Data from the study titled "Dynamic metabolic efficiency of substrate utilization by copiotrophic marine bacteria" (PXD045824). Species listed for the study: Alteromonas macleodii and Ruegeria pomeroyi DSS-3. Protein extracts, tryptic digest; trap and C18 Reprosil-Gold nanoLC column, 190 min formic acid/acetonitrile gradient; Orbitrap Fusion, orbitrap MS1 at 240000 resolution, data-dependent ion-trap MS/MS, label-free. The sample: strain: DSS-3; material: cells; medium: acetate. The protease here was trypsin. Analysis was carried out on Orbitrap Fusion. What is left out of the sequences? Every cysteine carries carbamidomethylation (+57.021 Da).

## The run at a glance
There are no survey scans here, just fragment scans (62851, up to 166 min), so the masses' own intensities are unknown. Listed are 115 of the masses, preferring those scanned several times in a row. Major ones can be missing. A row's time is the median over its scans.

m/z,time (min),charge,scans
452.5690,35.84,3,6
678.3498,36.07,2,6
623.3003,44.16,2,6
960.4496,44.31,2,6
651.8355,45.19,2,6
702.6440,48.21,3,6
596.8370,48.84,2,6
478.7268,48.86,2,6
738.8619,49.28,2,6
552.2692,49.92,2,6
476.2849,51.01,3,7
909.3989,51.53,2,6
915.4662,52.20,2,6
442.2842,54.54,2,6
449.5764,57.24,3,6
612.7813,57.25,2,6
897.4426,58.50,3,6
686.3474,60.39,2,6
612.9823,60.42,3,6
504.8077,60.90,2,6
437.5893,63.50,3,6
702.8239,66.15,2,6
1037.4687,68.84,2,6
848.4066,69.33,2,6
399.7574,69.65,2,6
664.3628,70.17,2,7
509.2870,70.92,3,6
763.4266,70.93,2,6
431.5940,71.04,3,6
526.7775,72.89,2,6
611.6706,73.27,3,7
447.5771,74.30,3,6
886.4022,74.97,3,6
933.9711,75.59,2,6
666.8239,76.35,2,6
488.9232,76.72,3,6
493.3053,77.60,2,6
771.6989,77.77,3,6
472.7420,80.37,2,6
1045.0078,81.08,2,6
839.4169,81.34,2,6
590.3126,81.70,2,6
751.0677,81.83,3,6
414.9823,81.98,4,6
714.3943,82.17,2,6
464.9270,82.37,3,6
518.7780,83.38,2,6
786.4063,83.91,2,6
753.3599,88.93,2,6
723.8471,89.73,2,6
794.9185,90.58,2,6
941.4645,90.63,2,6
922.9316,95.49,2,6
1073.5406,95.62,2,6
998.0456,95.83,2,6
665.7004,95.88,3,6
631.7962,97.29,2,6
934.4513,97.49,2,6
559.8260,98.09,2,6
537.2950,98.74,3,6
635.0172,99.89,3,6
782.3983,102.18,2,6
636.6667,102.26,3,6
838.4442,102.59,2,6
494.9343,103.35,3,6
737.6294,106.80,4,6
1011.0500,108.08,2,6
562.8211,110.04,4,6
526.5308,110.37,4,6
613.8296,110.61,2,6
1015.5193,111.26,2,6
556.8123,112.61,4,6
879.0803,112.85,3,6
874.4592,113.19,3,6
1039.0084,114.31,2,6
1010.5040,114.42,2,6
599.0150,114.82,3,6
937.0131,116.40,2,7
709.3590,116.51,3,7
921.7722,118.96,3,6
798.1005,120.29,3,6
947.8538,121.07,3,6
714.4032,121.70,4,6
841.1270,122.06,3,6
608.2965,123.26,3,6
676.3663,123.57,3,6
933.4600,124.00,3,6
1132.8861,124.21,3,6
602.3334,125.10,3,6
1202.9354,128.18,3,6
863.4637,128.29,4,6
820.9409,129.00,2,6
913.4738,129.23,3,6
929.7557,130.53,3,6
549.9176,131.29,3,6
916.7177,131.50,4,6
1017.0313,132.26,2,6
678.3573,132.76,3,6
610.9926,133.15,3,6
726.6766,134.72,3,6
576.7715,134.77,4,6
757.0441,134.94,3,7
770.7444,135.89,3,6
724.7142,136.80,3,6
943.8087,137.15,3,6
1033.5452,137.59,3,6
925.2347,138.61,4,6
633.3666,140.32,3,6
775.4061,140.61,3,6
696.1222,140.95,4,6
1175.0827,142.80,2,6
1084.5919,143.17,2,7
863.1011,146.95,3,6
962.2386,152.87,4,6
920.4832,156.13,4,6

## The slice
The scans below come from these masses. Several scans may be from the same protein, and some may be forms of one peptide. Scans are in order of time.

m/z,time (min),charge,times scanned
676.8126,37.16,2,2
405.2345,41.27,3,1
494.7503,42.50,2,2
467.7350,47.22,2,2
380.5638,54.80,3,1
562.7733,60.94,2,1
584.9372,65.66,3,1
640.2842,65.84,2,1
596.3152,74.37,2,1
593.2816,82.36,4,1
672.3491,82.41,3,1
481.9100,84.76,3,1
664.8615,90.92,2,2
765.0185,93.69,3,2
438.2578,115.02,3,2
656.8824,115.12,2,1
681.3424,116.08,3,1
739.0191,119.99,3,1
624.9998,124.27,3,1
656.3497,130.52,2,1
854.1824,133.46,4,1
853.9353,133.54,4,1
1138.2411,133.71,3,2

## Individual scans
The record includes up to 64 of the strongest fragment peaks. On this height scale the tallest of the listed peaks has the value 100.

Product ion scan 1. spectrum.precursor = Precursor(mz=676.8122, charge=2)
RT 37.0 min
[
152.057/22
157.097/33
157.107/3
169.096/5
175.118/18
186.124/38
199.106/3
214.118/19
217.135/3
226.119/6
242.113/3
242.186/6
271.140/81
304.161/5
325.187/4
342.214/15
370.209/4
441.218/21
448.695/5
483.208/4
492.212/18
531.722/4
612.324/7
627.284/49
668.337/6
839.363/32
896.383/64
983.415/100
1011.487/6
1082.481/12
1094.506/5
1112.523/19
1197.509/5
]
Peptide call: GVNVSGPDGEHER
Chance of being right: 0.99
Close rivals: none
From: type I site-specific deoxyribonuclease (hsdR, Q5LPW4)
Fragment annotation: 157.097 b2; 157.107 y1-H2O; 175.118 y1; 186.124 internal VN-CO; 214.118 internal VN; 242.113 internal SGP; 271.140 b3; 304.161 y2; 342.214 a4; 370.209 b4; 441.218 y3; 448.695 y8^2+; 483.208 y9-H2O^2+; 492.212 y9^2+; 627.284 y5; 839.363 y7; 896.383 y8; 983.415 y9; 1082.481 y10

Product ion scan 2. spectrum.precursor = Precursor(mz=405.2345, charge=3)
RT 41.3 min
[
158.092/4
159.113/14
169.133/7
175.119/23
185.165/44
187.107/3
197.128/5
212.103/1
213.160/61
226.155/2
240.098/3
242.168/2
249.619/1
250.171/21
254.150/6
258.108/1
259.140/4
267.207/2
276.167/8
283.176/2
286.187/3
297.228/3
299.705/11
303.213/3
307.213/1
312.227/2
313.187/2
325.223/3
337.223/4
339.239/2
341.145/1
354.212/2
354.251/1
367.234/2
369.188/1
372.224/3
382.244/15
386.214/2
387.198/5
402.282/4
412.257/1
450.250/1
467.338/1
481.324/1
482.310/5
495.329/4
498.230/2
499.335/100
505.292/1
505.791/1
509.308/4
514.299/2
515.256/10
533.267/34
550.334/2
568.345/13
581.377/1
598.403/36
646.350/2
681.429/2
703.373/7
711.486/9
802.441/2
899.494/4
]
Peptide call: SVKPVGIEQTR
Chance of being right: 0.99
Close rivals: none
From: type I site-specific deoxyribonuclease (hsdR, Q5LPW4)
Fragment annotation: 158.092 y1-NH3; 159.113 a2; 175.119 y1; 187.107 b2; 254.150 internal PVG; 259.140 y2-NH3; 276.167 y2; 325.223 internal VKP; 367.234 internal PVGI; 382.244 internal KPVG; 386.214 y3-H2O; 387.198 y3-NH3; 412.257 b4; 450.250 y8^2+; 505.292 y9-H2O^2+; 505.791 y9-H2O^2+ isotope; 514.299 y9^2+; 515.256 y4-H2O; 533.267 y4; 550.334 b6-H2O; 568.345 b6; 646.350 y5; 681.429 b7; 703.373 y6; 802.441 y7; 899.494 y8
Probable second peptide in the scan: VLVPVKR, charge 2, m/z 405.78; its peaks: 213.160 b2; 303.213 y2; 312.227 b3; 402.282 y3; 499.335 y4; 598.403 y5; 711.486 y6

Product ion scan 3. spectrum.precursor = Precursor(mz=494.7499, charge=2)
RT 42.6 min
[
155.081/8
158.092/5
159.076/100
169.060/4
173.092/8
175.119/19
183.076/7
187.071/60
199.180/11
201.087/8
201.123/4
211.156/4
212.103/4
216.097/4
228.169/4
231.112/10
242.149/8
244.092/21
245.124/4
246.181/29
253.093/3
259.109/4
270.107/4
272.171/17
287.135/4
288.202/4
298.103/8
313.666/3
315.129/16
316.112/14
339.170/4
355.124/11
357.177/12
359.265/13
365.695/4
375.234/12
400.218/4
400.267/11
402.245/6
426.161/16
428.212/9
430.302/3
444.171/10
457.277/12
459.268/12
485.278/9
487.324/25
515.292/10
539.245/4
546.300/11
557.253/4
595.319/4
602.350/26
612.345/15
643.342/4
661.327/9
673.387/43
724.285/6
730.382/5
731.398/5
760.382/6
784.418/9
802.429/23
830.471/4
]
Peptide call: DAEADGAIVK
Chance of being right: 0.99
Close rivals: none
From: type I site-specific deoxyribonuclease (hsdR, Q5LPW4)
Fragment annotation: 159.076 a2; 169.060 b2-H2O; 173.092 internal AE-CO; 183.076 internal AE-H2O; 187.071 b2; 201.087 internal AE; 228.169 y2-H2O; 242.149 internal GAI; 244.092 internal ADG; 246.181 y2; 298.103 b3-H2O; 315.129 internal ADGA; 316.112 b3; 357.177 internal DGAI; 359.265 y3; 430.302 y4; 487.324 y5; 602.350 y6; 673.387 y7; 784.418 y8-H2O; 802.429 y8

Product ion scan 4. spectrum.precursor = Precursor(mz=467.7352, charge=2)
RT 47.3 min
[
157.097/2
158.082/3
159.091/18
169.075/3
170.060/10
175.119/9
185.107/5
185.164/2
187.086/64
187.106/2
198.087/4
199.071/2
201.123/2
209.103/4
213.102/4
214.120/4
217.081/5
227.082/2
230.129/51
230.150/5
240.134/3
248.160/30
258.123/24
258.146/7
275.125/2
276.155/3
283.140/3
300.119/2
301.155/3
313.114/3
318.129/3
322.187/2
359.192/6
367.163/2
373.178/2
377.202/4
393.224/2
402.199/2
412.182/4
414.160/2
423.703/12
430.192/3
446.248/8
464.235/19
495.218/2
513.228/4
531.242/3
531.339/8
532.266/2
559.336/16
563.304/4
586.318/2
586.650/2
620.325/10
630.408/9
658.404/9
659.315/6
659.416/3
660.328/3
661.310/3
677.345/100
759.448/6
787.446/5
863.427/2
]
Peptide call: AWGGVSETK
Chance of being right: 0.99
Close rivals: none
From: type I site-specific deoxyribonuclease (hsdR, Q5LPW4)
Fragment annotation: 157.097 internal GV; 159.091 Imm-W; 187.106 internal VS; 199.071 internal SE-H2O; 214.120 internal GGV; 217.081 internal SE; 230.129 a2; 230.150 y2-H2O; 248.160 y2; 258.123 b2; 300.119 internal SET-H2O; 318.129 internal SET; 359.192 y3-H2O; 377.202 y3; 423.703 y8-NH3^2+; 464.235 y4; 563.304 y5; 620.325 y6; 677.345 y7; 863.427 y8
Probable second peptide in the scan: RFAAIVEK, charge 2, m/z 467.28; its peaks: 276.155 y2; 446.248 b4; 559.336 b5; 658.404 b6; 787.446 b7

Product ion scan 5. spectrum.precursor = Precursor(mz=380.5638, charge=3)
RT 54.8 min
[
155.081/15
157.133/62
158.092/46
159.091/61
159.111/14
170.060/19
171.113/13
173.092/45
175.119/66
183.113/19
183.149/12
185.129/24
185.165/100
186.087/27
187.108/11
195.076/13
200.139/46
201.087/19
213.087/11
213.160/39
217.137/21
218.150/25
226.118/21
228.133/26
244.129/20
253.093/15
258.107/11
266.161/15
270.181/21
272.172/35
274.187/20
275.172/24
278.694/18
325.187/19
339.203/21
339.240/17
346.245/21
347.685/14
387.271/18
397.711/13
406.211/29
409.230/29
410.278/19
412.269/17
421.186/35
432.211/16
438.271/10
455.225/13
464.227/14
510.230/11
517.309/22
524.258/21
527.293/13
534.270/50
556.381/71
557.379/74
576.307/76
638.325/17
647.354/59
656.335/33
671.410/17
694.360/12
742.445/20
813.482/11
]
Peptide call: VLNAADPLKAK
Chance of being right: 0.99
Close rivals: none
From: type I site-specific deoxyribonuclease (hsdR, Q5LPW4)
Fragment annotation: 185.165 a2; 200.139 y2-H2O; 213.160 b2; 218.150 y2; 270.181 y5-NH3^2+; 278.694 y5^2+; 346.245 y3; 556.381 y5; 671.410 y6; 742.445 y7; 813.482 y8

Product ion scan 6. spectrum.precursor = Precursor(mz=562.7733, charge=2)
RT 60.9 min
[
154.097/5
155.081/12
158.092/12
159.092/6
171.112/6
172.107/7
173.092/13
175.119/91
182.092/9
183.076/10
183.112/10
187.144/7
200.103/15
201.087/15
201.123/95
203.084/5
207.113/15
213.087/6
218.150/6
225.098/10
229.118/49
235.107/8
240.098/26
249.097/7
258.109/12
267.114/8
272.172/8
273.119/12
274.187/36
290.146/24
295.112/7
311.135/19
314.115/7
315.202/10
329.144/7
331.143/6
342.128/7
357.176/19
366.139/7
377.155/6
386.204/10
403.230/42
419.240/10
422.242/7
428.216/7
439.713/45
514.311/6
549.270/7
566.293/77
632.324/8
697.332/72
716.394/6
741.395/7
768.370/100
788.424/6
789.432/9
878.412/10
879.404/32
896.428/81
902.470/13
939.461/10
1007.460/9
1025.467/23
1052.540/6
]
Peptide call: VEQAMYLDR
Chance of being right: 0.99
Close rivals: none
From: type I site-specific deoxyribonuclease (hsdR, Q5LPW4)
Fragment annotation: 158.092 y1-NH3; 172.107 internal QA-CO; 175.119 y1; 200.103 internal QA; 201.123 a2; 203.084 internal AM; 229.118 b2; 240.098 internal EQ-H2O; 258.109 internal EQ; 267.114 internal MY-CO; 273.119 y2-NH3; 290.146 y2; 295.112 internal MY; 311.135 internal EQA-H2O; 329.144 internal EQA; 331.143 internal QAM; 357.176 b3; 386.204 y3-NH3; 403.230 y3; 428.216 b4; 439.713 y7-H2O^2+; 549.270 y4-NH3; 566.293 y4; 697.332 y5; 768.370 y6; 878.412 y7-H2O; 879.404 y7-NH3; 896.428 y7; 1007.460 y8-H2O; 1025.467 y8

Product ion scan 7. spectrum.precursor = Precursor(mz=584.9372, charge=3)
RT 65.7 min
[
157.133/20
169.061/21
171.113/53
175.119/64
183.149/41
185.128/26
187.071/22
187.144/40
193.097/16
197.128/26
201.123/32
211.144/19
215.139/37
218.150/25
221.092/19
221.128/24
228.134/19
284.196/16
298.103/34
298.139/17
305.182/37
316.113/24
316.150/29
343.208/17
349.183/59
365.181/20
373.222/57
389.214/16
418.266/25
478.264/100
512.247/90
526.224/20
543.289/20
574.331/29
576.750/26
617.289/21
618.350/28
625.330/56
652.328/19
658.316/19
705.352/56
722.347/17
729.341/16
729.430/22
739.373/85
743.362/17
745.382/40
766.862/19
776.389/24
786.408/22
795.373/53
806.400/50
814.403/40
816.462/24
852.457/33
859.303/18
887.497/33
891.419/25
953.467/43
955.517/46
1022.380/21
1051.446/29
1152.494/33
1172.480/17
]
Peptide call: YGNDDRDADLAELSAK
Chance of being right: 0.90
Close rivals: none
From: type I site-specific deoxyribonuclease (hsdR, Q5LPW4)
Fragment annotation: 193.097 a2; 201.123 y2-NH3; 218.150 y2; 221.092 b2; 305.182 y3; 418.266 y4; 618.350 y6; 652.328 y12^2+; 766.862 y14^2+; 795.373 y15^2+; 1022.380 b9
Probable second peptide in the scan: AVLSDITCDSDGKVDR, charge 3, m/z 584.28; its peaks: 171.113 b2; 175.119 y1; 284.196 b3; 389.214 y3; 574.331 y5; 776.389 y7; 891.419 y8; 1051.446 y9; 1152.494 y10

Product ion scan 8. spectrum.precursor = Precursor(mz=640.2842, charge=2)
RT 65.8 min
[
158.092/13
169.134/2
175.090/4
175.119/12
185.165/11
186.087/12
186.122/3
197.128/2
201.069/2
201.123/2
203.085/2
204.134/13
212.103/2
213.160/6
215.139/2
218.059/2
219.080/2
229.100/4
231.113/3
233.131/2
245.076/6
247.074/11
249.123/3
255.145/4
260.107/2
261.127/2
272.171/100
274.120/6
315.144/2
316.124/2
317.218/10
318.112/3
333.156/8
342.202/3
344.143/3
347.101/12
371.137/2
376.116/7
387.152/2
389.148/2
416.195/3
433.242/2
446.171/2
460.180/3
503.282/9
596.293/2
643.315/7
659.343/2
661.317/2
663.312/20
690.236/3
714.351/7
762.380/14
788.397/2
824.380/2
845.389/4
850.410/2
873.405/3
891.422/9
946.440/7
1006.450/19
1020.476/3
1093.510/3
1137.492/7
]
Peptide call: AAMDEVCGEIGK
Chance of being right: 0.99
Close rivals: none
From: type I site-specific deoxyribonuclease (hsdR, Q5LPW4)
Fragment annotation: 186.122 y2-H2O; 204.134 y2; 274.120 b3; 317.218 y3; 318.112 internal AMD; 344.143 internal DEV; 347.101 internal CGE; 371.137 b4-H2O; 376.116 internal MDE; 389.148 b4; 446.171 internal EVCG; 503.282 y5; 663.312 y6; 762.380 y7; 873.405 y8-H2O; 891.422 y8; 1006.450 y9; 1137.492 y10
Probable second peptide in the scan: NAFTMAGAAGDPR, charge 2, m/z 639.80; its peaks: 175.119 y1; 186.087 b2; 272.171 y2; 333.156 b3; 643.315 y7; 714.351 y8; 845.389 y9; 946.440 y10; 1093.510 y11

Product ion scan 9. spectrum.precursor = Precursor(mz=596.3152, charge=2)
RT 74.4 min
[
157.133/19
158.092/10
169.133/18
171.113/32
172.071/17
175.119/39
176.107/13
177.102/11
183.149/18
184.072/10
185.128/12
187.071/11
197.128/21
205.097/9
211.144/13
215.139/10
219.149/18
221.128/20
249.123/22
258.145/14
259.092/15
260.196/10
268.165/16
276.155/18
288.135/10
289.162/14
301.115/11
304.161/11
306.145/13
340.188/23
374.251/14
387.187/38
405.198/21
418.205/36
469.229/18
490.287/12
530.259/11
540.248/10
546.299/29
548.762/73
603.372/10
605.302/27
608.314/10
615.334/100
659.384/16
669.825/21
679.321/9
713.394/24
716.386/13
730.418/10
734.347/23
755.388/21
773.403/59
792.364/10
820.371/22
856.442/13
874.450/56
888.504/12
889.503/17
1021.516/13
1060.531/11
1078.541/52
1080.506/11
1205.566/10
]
Peptide call: IGFTGTPIEEK
Chance of being right: 0.99
Close rivals: none
From: type I site-specific deoxyribonuclease (hsdR, Q5LPW4)
Fragment annotation: 171.113 b2; 258.145 y2-H2O; 276.155 y2; 288.135 internal GFT-H2O; 306.145 internal GFT; 340.188 internal PIE; 387.187 y3-H2O; 405.198 y3; 469.229 internal PIEE; 615.334 y5; 716.386 y6; 755.388 y7-H2O; 773.403 y7; 856.442 y8-H2O; 874.450 y8; 1021.516 y9; 1060.531 y10-H2O; 1078.541 y10

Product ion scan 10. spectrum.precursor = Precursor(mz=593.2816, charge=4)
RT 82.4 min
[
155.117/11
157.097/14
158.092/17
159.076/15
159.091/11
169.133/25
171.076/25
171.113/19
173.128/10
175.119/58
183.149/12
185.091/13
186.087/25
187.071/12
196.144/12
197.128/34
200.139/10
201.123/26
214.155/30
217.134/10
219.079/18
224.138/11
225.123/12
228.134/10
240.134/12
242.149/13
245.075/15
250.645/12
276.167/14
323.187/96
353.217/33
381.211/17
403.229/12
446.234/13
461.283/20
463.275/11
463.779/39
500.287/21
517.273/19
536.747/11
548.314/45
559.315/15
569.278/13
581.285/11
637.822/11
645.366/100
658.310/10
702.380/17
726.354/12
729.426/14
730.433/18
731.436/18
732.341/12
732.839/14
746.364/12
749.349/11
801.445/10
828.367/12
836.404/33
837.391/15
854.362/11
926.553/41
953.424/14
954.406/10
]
Peptide call: QLGVMGWTHVEGADEDPSTGRK
Chance of being right: 0.90
Close rivals: none
From: type I site-specific deoxyribonuclease (hsdR, Q5LPW4)
Fragment annotation: 159.091 Imm-W; 214.155 a2; 224.138 b2-H2O; 225.123 b2-NH3; 242.149 b2; 323.187 y6^2+; 381.211 b4-NH3; 461.283 y4; 548.314 y5; 569.278 b6-NH3; 645.366 y6; 732.341 b14-H2O^2+; 732.839 b14-H2O^2+ isotope; 749.349 y14^2+

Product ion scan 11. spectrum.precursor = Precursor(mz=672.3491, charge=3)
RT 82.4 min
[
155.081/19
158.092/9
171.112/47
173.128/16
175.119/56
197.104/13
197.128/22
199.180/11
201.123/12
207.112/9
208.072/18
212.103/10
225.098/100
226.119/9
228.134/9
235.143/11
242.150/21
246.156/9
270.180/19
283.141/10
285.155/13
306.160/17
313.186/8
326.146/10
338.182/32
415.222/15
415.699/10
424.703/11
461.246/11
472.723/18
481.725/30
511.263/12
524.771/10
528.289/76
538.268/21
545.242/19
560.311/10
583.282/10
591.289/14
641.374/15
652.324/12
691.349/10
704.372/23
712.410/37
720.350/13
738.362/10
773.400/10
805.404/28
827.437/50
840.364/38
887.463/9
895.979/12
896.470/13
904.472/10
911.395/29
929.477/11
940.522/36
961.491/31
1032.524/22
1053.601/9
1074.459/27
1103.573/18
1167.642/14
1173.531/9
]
Peptide call: SHTSGLHQNLLDALPNAAR
Chance of being right: 0.99
Close rivals: none
From: type I site-specific deoxyribonuclease (hsdR, Q5LPW4)
Fragment annotation: 158.092 y1-NH3; 171.112 internal GL; 175.119 y1; 197.104 a2; 212.103 internal PN; 225.098 b2; 228.134 internal NL; 246.156 y2; 283.141 b6-H2O^2+; 326.146 b3; 415.699 b8-H2O^2+; 424.703 b8^2+; 472.723 b9-H2O^2+; 481.725 b9^2+; 511.263 y5-NH3; 528.289 y5; 538.268 b10^2+; 583.282 b6; 641.374 y6; 652.324 b12^2+; 712.410 y7; 827.437 y8; 887.463 y17-NH3^2+; 895.979 y17^2+; 940.522 y9; 1053.601 y10; 1167.642 y11
Probable second peptide in the scan: AAVAAGVTEDLTAR, charge 2, m/z 672.86; its peaks: 242.150 b3; 313.186 b4; 805.404 y7; 904.472 y8; 961.491 y9; 1103.573 y11

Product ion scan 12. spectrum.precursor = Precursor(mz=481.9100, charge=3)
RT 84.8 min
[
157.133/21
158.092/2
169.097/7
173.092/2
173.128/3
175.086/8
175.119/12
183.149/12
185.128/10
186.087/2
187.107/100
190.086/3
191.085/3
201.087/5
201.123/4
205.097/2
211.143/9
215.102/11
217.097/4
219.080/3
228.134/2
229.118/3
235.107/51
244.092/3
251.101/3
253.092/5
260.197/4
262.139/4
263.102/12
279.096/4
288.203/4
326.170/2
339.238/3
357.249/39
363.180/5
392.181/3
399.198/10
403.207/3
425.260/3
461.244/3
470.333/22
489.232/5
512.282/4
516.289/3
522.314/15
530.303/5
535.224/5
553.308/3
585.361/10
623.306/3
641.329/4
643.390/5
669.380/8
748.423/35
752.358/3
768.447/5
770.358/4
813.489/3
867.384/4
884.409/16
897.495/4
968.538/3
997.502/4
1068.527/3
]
Peptide call: DFIAINEELHDK
Chance of being right: 0.99
Close rivals: none
From: type I site-specific deoxyribonuclease (hsdR, Q5LPW4)
Fragment annotation: 235.107 a2; 262.139 y2; 263.102 b2; 399.198 y3; 512.282 y4; 623.306 y5-H2O; 641.329 y5; 752.358 y6-H2O; 770.358 y6; 867.384 y7-NH3; 884.409 y7; 997.502 y8; 1068.527 y9
Probable second peptide in the scan: AGQSMAEVFPHLR, charge 3, m/z 481.58; its peaks: 175.119 y1; 288.203 y2; 425.260 y3; 522.314 y4; 669.380 y5; 768.447 y6; 897.495 y7

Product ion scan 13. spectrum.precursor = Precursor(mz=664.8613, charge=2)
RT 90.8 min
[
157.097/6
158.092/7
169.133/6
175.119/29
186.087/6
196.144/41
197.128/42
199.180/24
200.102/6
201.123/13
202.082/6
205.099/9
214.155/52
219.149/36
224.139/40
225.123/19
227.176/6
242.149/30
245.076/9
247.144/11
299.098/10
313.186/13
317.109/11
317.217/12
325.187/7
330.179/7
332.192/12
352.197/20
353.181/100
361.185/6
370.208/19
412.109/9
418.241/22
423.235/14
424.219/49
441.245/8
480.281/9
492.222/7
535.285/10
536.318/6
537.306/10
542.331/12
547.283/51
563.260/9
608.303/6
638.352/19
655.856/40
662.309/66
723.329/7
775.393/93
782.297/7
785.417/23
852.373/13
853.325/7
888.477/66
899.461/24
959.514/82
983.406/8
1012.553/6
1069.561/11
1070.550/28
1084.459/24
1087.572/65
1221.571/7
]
Peptide call: QLQALIDEATAR
Chance of being right: 0.99
Close rivals: none
From: type I site-specific deoxyribonuclease (hsdR, Q5LPW4)
Fragment annotation: 158.092 y1-NH3; 175.119 y1; 199.180 internal LI-CO; 200.102 internal QA; 214.155 a2; 224.139 b2-H2O; 225.123 b2-NH3; 227.176 internal LI; 242.149 b2; 245.076 internal DE; 313.186 internal LQA; 330.179 y3-NH3; 352.197 b3-H2O; 353.181 b3-NH3; 370.208 b3; 418.241 y4; 423.235 b4-H2O; 424.219 b4-NH3; 441.245 b4; 535.285 y10-H2O^2+; 536.318 b5-H2O; 537.306 b5-NH3; 547.283 y5; 655.856 parent-H2O^2+; 662.309 y6; 775.393 y7; 888.477 y8; 959.514 y9; 1069.561 y10-H2O; 1070.550 y10-NH3; 1087.572 y10
Probable second peptide in the scan: GGSDLNFGTYGLK, charge 2, m/z 664.83; its peaks: 202.082 b3; 317.109 b4; 317.217 y3; 480.281 y4; 638.352 y6; 785.417 y7; 899.461 y8

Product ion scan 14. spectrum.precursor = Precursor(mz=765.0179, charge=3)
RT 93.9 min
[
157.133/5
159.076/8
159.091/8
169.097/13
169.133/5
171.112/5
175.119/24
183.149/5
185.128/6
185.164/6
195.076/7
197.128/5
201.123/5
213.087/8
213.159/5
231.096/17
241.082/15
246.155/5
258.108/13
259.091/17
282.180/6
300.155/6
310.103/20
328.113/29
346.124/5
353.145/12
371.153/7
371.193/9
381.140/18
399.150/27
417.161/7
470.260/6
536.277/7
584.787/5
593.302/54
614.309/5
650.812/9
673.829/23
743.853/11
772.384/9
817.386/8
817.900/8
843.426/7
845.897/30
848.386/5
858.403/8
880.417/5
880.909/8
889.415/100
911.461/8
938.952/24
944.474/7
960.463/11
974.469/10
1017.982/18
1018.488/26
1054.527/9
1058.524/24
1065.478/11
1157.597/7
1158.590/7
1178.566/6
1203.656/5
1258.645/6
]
Peptide call: EESAVSGFWDNPVSQEEARR
Chance of being right: 0.99
Close rivals: none
From: type I site-specific deoxyribonuclease (hsdR, Q5LPW4)
Fragment annotation: 159.076 internal SA; 159.091 Imm-W; 169.133 internal PV-CO; 171.112 internal AV; 175.119 y1; 197.128 internal PV; 231.096 a2; 241.082 b2-H2O; 258.108 internal QE; 259.091 b2; 328.113 b3-H2O; 346.124 b3; 399.150 b4-H2O; 417.161 b4; 536.277 y9^2+; 584.787 y10-NH3^2+; 593.302 y10^2+; 650.812 y11^2+; 743.853 y12^2+; 817.386 y13^2+; 845.897 y14^2+; 858.403 y7-NH3; 880.417 y15-H2O^2+; 880.909 y15-NH3^2+; 889.415 y15^2+; 938.952 y16^2+; 974.469 y17^2+; 1017.982 y18^2+; 1018.488 y18^2+ isotope; 1054.527 y9-NH3
Probable second peptide in the scan: GGGTTVFNSLTASYR, charge 2, m/z 765.88; its peaks: 911.461 y8; 1058.524 y9; 1157.597 y10; 1258.645 y11

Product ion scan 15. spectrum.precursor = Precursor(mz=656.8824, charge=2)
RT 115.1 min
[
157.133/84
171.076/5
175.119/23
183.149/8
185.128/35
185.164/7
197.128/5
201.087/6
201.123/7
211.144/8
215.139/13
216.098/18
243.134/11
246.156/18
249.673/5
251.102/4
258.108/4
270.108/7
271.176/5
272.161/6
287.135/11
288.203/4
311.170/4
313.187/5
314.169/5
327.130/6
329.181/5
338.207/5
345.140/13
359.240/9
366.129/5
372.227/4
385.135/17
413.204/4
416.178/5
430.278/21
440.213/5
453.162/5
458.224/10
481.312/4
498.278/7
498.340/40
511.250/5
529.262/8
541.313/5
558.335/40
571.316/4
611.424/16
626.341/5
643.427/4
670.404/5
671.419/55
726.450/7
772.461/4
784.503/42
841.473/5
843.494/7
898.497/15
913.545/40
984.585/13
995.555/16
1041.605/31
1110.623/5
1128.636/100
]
Peptide call: AISGAELLQAIAR
Chance of being right: 0.99
Close rivals: none
From: type I site-specific deoxyribonuclease (hsdR, Q5LPW4)
Fragment annotation: 157.133 a2; 175.119 y1; 185.128 b2; 201.087 internal AE; 201.123 internal IS; 216.098 internal SGA; 246.156 y2; 258.108 internal GAE; 272.161 b3; 311.170 b4-H2O; 313.187 internal LQA; 314.169 internal AEL; 329.181 b4; 345.140 internal SGAE; 359.240 y3; 430.278 y4; 511.250 b6-H2O; 529.262 b6; 541.313 y5-NH3; 558.335 y5; 671.419 y6; 784.503 y7; 913.545 y8; 984.585 y9; 1041.605 y10; 1110.623 y11-H2O; 1128.636 y11
Probable second peptide in the scan: ELLSSYDYPGDDIPIIR, charge 3, m/z 656.00; its peaks: 243.134 b2; 288.203 y2; 498.340 y4; 611.424 y5; 726.450 y6; 841.473 y7; 898.497 y8; 995.555 y9

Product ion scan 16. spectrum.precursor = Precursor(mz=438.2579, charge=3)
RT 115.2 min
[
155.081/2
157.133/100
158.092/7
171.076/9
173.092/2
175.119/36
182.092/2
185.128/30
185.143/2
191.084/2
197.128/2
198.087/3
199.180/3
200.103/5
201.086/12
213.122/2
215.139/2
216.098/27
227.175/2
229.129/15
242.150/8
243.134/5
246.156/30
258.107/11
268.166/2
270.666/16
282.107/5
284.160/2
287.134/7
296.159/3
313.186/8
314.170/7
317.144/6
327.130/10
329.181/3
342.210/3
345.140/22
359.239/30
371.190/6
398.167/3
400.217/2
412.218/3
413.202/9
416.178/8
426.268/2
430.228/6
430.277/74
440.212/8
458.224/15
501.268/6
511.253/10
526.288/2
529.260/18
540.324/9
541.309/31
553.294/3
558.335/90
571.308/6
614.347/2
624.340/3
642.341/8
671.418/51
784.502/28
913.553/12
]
Same neutral mass as scan 15, in a different charge state and at about the same time. Recurring here: scan 15's y1, y2, y3, y4, y5, y6, y7 and y8.
Peptide call: AISGAELLQAIAR
Chance of being right: 0.99
Close rivals: none
From: type I site-specific deoxyribonuclease (hsdR, Q5LPW4)
Fragment annotation: 157.133 a2; 158.092 y1-NH3; 173.092 internal AE-CO; 175.119 y1; 185.128 b2; 198.087 internal SGA-H2O; 199.180 internal LL-CO; 200.103 internal QA; 201.086 internal AE; 215.139 internal EL-CO; 216.098 internal SGA; 227.175 internal LL; 229.129 y2-NH3; 242.150 internal LQ; 243.134 internal EL; 246.156 y2; 258.107 internal GAE; 296.159 internal AEL-H2O; 313.186 internal LQA; 314.170 internal AEL; 329.181 b4; 342.210 y3-NH3; 345.140 internal SGAE; 359.239 y3; 371.190 internal GAEL; 400.217 b5; 426.268 internal LLQA; 430.277 y4; 501.268 a6; 511.253 b6-H2O; 529.260 b6; 541.309 y5-NH3; 558.335 y5; 614.347 a7; 624.340 b7-H2O; 642.341 b7; 671.418 y6; 784.502 y7; 913.553 y8

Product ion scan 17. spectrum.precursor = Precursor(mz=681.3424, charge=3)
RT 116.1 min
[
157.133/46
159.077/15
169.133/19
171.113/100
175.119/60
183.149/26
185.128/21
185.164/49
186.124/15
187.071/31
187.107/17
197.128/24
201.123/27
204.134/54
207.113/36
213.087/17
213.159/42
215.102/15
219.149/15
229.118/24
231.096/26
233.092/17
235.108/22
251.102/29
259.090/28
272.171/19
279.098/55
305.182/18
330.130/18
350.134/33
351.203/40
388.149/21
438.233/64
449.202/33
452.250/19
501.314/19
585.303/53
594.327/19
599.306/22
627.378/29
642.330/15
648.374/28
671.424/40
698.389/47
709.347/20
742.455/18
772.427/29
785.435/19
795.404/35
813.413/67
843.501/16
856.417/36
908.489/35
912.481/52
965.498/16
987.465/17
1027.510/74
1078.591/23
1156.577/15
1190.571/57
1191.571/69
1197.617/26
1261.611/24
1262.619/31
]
Peptide call: ADVTDKGTLDGLFDATFAGK
Chance of being right: 0.90
Close rivals: none
From: type I site-specific deoxyribonuclease (hsdR, Q5LPW4)
Fragment annotation: 159.077 a2; 186.124 y2-H2O; 187.071 b2; 187.107 y2-NH3; 204.134 y2; 594.327 y6; 709.347 y7; 856.417 y8

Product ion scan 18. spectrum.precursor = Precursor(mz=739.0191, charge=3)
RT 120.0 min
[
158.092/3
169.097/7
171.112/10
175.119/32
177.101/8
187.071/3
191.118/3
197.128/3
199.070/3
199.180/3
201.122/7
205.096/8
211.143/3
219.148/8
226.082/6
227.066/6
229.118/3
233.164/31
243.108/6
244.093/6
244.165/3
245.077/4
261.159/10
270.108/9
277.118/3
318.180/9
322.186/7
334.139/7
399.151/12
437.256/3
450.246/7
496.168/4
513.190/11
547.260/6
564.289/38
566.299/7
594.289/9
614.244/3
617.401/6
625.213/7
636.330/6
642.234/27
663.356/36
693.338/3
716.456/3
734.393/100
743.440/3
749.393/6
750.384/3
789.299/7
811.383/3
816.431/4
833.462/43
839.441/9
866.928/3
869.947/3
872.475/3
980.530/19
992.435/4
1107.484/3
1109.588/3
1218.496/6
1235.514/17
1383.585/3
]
Peptide call: FIGFEPGDENEFVAVNQFR
Chance of being right: 0.99
Close rivals: none
From: type I site-specific deoxyribonuclease (hsdR, Q5LPW4)
Fragment annotation: 158.092 y1-NH3; 171.112 internal IG; 175.119 y1; 177.101 internal GF-CO; 205.096 internal GF; 226.082 internal EN-H2O; 227.066 internal DE-H2O; 233.164 a2; 243.108 internal NQ; 244.093 internal EN; 245.077 internal DE; 261.159 b2; 270.108 internal PGD; 277.118 internal FE; 318.180 b3; 322.186 y2; 334.139 internal GFE; 399.151 internal EPGD; 450.246 y3; 513.190 internal PGDEN; 547.260 y4-NH3; 564.289 y4; 566.299 a5; 594.289 b5; 642.234 internal PGDENE; 663.356 y5; 734.393 y6; 811.383 y14^2+; 816.431 y7-NH3; 833.462 y7; 980.530 y8; 992.435 b9; 1218.496 b11-NH3; 1235.514 b11

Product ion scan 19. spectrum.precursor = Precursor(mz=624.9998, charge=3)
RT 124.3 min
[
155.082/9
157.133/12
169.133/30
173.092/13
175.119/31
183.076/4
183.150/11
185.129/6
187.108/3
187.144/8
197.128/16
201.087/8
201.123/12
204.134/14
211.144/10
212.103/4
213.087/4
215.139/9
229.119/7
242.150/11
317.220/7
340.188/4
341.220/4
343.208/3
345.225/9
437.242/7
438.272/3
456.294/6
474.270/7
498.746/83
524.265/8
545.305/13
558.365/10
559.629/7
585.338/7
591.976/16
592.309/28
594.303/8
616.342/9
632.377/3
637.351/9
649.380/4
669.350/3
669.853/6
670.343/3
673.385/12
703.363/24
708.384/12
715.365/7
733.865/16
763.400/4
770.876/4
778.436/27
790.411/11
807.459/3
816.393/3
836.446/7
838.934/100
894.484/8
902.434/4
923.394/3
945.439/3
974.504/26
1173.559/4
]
Peptide call: VPPIEILDPNFAAEVAR with a sodium ion in place of a proton (+21.982 Da); the site is not settled
Chance of being right: 0.90
Close rivals: none
From: type I site-specific deoxyribonuclease (hsdR, Q5LPW4)
Fragment annotation: 169.133 a2; 175.119 y1; 197.128 b2; 340.188 internal PIE; 345.225 y3; 437.242 internal PPIE; 474.270 y4; 545.305 y5; 559.629 y15^3+; 591.976 y16^3+; 592.309 y16^3+ isotope; 616.342 y6; 669.350 y12^2+; 703.363 internal PIEILD[Cation:Na]; 733.865 y13^2+; 790.411 y14^2+; 838.934 y15^2+; 974.504 y9

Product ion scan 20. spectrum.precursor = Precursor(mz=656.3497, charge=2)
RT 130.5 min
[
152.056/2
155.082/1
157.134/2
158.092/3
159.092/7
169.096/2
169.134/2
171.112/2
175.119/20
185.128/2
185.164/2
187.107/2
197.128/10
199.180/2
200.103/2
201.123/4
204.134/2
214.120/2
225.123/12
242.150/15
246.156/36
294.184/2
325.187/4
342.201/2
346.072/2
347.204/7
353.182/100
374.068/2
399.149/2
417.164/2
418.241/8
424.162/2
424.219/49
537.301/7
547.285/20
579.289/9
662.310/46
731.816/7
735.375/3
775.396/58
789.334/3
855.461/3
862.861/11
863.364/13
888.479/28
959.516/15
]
Against scan 13, this peptide measures about 17.02 Da lighter. Recurring here: scan 13's y1, y4, y5, y6, y7, y8 and y9. Shifted by that mass: scan 13's b2 to 225.123, b3 to 353.182, b4 to 424.219.
Peptide call: [Gln->pyro-Glu]-QLQALIDEATAR
Chance of being right: 0.99
Close rivals: none
From: type I site-specific deoxyribonuclease (hsdR, Q5LPW4)
Fragment annotation: 157.134 internal AL-CO; 158.092 y1-NH3; 175.119 y1; 185.128 internal AL; 197.128 a2; 200.103 internal QA; 225.123 b2; 242.150 internal LQ; 246.156 y2; 325.187 a3; 342.201 internal LID; 347.204 y3; 353.182 b3; 417.164 internal DEAT; 418.241 y4; 424.219 b4; 537.301 b5; 547.285 y5; 662.310 y6; 775.396 y7; 888.479 y8; 959.516 y9

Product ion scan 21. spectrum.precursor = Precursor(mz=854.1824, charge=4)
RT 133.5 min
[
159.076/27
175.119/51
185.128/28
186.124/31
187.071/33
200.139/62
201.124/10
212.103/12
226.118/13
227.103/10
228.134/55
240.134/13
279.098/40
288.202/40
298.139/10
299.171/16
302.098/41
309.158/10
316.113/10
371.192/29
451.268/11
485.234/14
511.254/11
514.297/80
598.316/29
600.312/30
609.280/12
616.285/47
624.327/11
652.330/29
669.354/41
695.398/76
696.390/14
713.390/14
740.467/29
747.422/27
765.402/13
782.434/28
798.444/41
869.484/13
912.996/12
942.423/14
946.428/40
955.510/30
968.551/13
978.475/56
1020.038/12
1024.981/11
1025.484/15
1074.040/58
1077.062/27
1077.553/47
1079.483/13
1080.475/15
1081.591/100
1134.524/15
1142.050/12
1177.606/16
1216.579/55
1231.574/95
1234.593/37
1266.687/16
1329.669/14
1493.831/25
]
Peptide call: NLADALAIYDAEDQSDLTGGIGKPEDLLPELR with an M+1 precursor
Chance of being right: 0.90
Close rivals: NLADALAIYDAEDQ[Deamidated]SDLTGGIGKPEDLLPELR (confidence 0.10)
Either deamidation, or the instrument picked a heavier isotope.
From: type I site-specific deoxyribonuclease (hsdR, Q5LPW4)
Fragment annotation (best match): 159.076 internal TG; 175.119 y1; 185.128 internal LA; 186.124 internal GK; 187.071 internal AD; 200.139 a2; 227.103 internal PE; 228.134 b2; 279.098 internal YD; 288.202 y2; 299.171 b3; 316.113 internal DAE; 371.192 internal LADA; 485.234 b5; 514.297 y4; 598.316 b6; 652.330 b7-NH3; 669.354 b7; 740.467 y6; 747.422 y14^2+; 765.402 b8-NH3; 782.434 b8; 955.510 y18^2+; 1077.062 y20^2+; 1081.591 y9; 1234.593 y23^2+; 1266.687 y11; 1493.831 y14

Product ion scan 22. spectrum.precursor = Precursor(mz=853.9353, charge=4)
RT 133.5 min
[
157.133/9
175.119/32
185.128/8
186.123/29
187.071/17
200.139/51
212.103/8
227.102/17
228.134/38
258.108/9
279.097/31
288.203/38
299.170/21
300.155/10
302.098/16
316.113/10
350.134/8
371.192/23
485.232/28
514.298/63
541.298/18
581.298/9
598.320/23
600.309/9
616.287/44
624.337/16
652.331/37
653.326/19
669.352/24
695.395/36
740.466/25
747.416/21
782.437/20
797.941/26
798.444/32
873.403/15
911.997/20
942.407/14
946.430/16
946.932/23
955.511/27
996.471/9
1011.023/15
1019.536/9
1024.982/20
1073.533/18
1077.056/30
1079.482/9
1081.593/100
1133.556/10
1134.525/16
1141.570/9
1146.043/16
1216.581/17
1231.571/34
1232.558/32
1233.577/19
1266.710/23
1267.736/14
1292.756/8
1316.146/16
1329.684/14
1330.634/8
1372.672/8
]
Peptide call: NLADALAIYDAEDQSDLTGGIGKPEDLLPELR
Chance of being right: 0.99
Close rivals: none
From: type I site-specific deoxyribonuclease (hsdR, Q5LPW4)
Fragment annotation: 157.133 internal LA-CO; 175.119 y1; 185.128 internal LA; 186.123 internal GK; 187.071 internal AD; 200.139 a2; 227.102 internal PE; 228.134 b2; 258.108 internal ADA; 279.097 internal YD; 288.203 y2; 299.170 b3; 300.155 internal LAD; 316.113 internal DAE; 350.134 internal YDA; 371.192 internal LADA; 485.232 b5; 514.298 y4; 541.298 y9^2+; 581.298 b6-NH3; 598.320 b6; 652.331 b7-NH3; 669.352 b7; 740.466 y6; 747.416 y14^2+; 782.437 b8; 797.941 y15^2+; 798.444 y15^2+ isotope; 911.997 y17^2+; 955.511 y18^2+; 1011.023 y19-NH3^2+; 1019.536 y19^2+; 1077.056 y20^2+; 1081.593 y9; 1141.570 y21^2+; 1266.710 y11; 1316.146 y24^2+; 1372.672 y25^2+

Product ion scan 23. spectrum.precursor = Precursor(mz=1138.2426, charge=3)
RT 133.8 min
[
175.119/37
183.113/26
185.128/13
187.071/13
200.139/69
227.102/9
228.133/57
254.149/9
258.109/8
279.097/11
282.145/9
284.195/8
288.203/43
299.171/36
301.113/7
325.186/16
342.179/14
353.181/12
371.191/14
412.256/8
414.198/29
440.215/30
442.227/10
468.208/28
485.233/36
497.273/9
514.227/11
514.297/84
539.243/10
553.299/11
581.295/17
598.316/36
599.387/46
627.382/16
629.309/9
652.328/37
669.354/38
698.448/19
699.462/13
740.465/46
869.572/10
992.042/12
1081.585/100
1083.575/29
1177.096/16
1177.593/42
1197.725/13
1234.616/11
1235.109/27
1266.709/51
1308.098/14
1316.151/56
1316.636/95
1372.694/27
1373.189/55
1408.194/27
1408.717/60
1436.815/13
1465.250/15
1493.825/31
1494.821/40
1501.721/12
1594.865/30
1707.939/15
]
The same neutral mass as scan 22, in a different charge state and at about the same time. Recurring here: that scan's y1, y2, y4, y6, y9, y11, y24^2+ and y25^2+.
Peptide call: NLADALAIYDAEDQSDLTGGIGKPEDLLPELR
Chance of being right: 0.99
Close rivals: none
From: type I site-specific deoxyribonuclease (hsdR, Q5LPW4)
Fragment annotation: 175.119 y1; 185.128 internal LA; 187.071 internal AD; 200.139 a2; 227.102 internal PE; 228.133 b2; 258.109 internal ADA; 279.097 internal YD; 282.145 b3-NH3; 288.203 y2; 299.171 b3; 371.191 internal LADA; 414.198 b4; 468.208 b5-NH3; 485.233 b5; 497.273 y4-NH3; 514.297 y4; 581.295 b6-NH3; 598.316 b6; 627.382 y5; 652.328 b7-NH3; 669.354 b7; 740.465 y6; 1081.585 y9; 1177.096 y22^2+; 1177.593 y22^2+ isotope; 1234.616 y23^2+; 1235.109 y23^2+ isotope; 1266.709 y11; 1316.151 y24^2+; 1372.694 y25^2+; 1373.189 y25^2+ isotope; 1408.194 y26^2+; 1436.815 y13; 1493.825 y14; 1494.821 y14 isotope; 1594.865 y15; 1707.939 y16

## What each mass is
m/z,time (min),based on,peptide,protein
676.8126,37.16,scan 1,GVNVSGPDGEHER,hsdR
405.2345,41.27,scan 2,SVKPVGIEQTR,hsdR
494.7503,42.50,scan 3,DAEADGAIVK,hsdR
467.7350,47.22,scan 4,AWGGVSETK,hsdR
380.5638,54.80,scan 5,VLNAADPLKAK,hsdR
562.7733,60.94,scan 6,VEQAMYLDR,hsdR
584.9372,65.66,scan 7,YGNDDRDADLAELSAK,hsdR
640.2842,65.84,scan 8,AAMDEVCGEIGK,hsdR
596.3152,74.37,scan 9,IGFTGTPIEEK,hsdR
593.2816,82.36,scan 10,QLGVMGWTHVEGADEDPSTGRK,hsdR
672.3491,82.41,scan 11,SHTSGLHQNLLDALPNAAR,hsdR
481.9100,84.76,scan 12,DFIAINEELHDK,hsdR
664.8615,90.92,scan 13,QLQALIDEATAR,hsdR
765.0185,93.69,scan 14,EESAVSGFWDNPVSQEEARR,hsdR
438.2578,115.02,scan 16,AISGAELLQAIAR,hsdR
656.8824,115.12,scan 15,AISGAELLQAIAR,hsdR
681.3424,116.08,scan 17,ADVTDKGTLDGLFDATFAGK,hsdR
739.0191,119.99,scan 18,FIGFEPGDENEFVAVNQFR,hsdR
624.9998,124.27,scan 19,VPPIEILDPNFAAEVAR + a sodium ion in place of a proton (+21.982 Da) (site open),hsdR
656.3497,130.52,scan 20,[Gln->pyro-Glu]-QLQALIDEATAR,hsdR
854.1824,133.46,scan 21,NLADALAIYDAEDQSDLTGGIGKPEDLLPELR with an M+1 precursor,hsdR
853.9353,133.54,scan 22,NLADALAIYDAEDQSDLTGGIGKPEDLLPELR,hsdR
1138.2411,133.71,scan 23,NLADALAIYDAEDQSDLTGGIGKPEDLLPELR,hsdR

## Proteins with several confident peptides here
- Scans 1, 2, 3, 4, 5, 6, 7, 8, 9, 10, 11, 12, 13, 14, 15, 16, 17, 18, 19, 20, 21, 22 and 23: 19 peptides of type I site-specific deoxyribonuclease (hsdR, Q5LPW4). These scans cover residues 20-41, 96-107, 111-123, 127-145, 242-264, 496-525, 545-554, 564-583, 601-611, 714-722, 754-775, 798-829, 942-958, 1012-1023, 1049-1064 and 1071-1090 of its 1127 residues.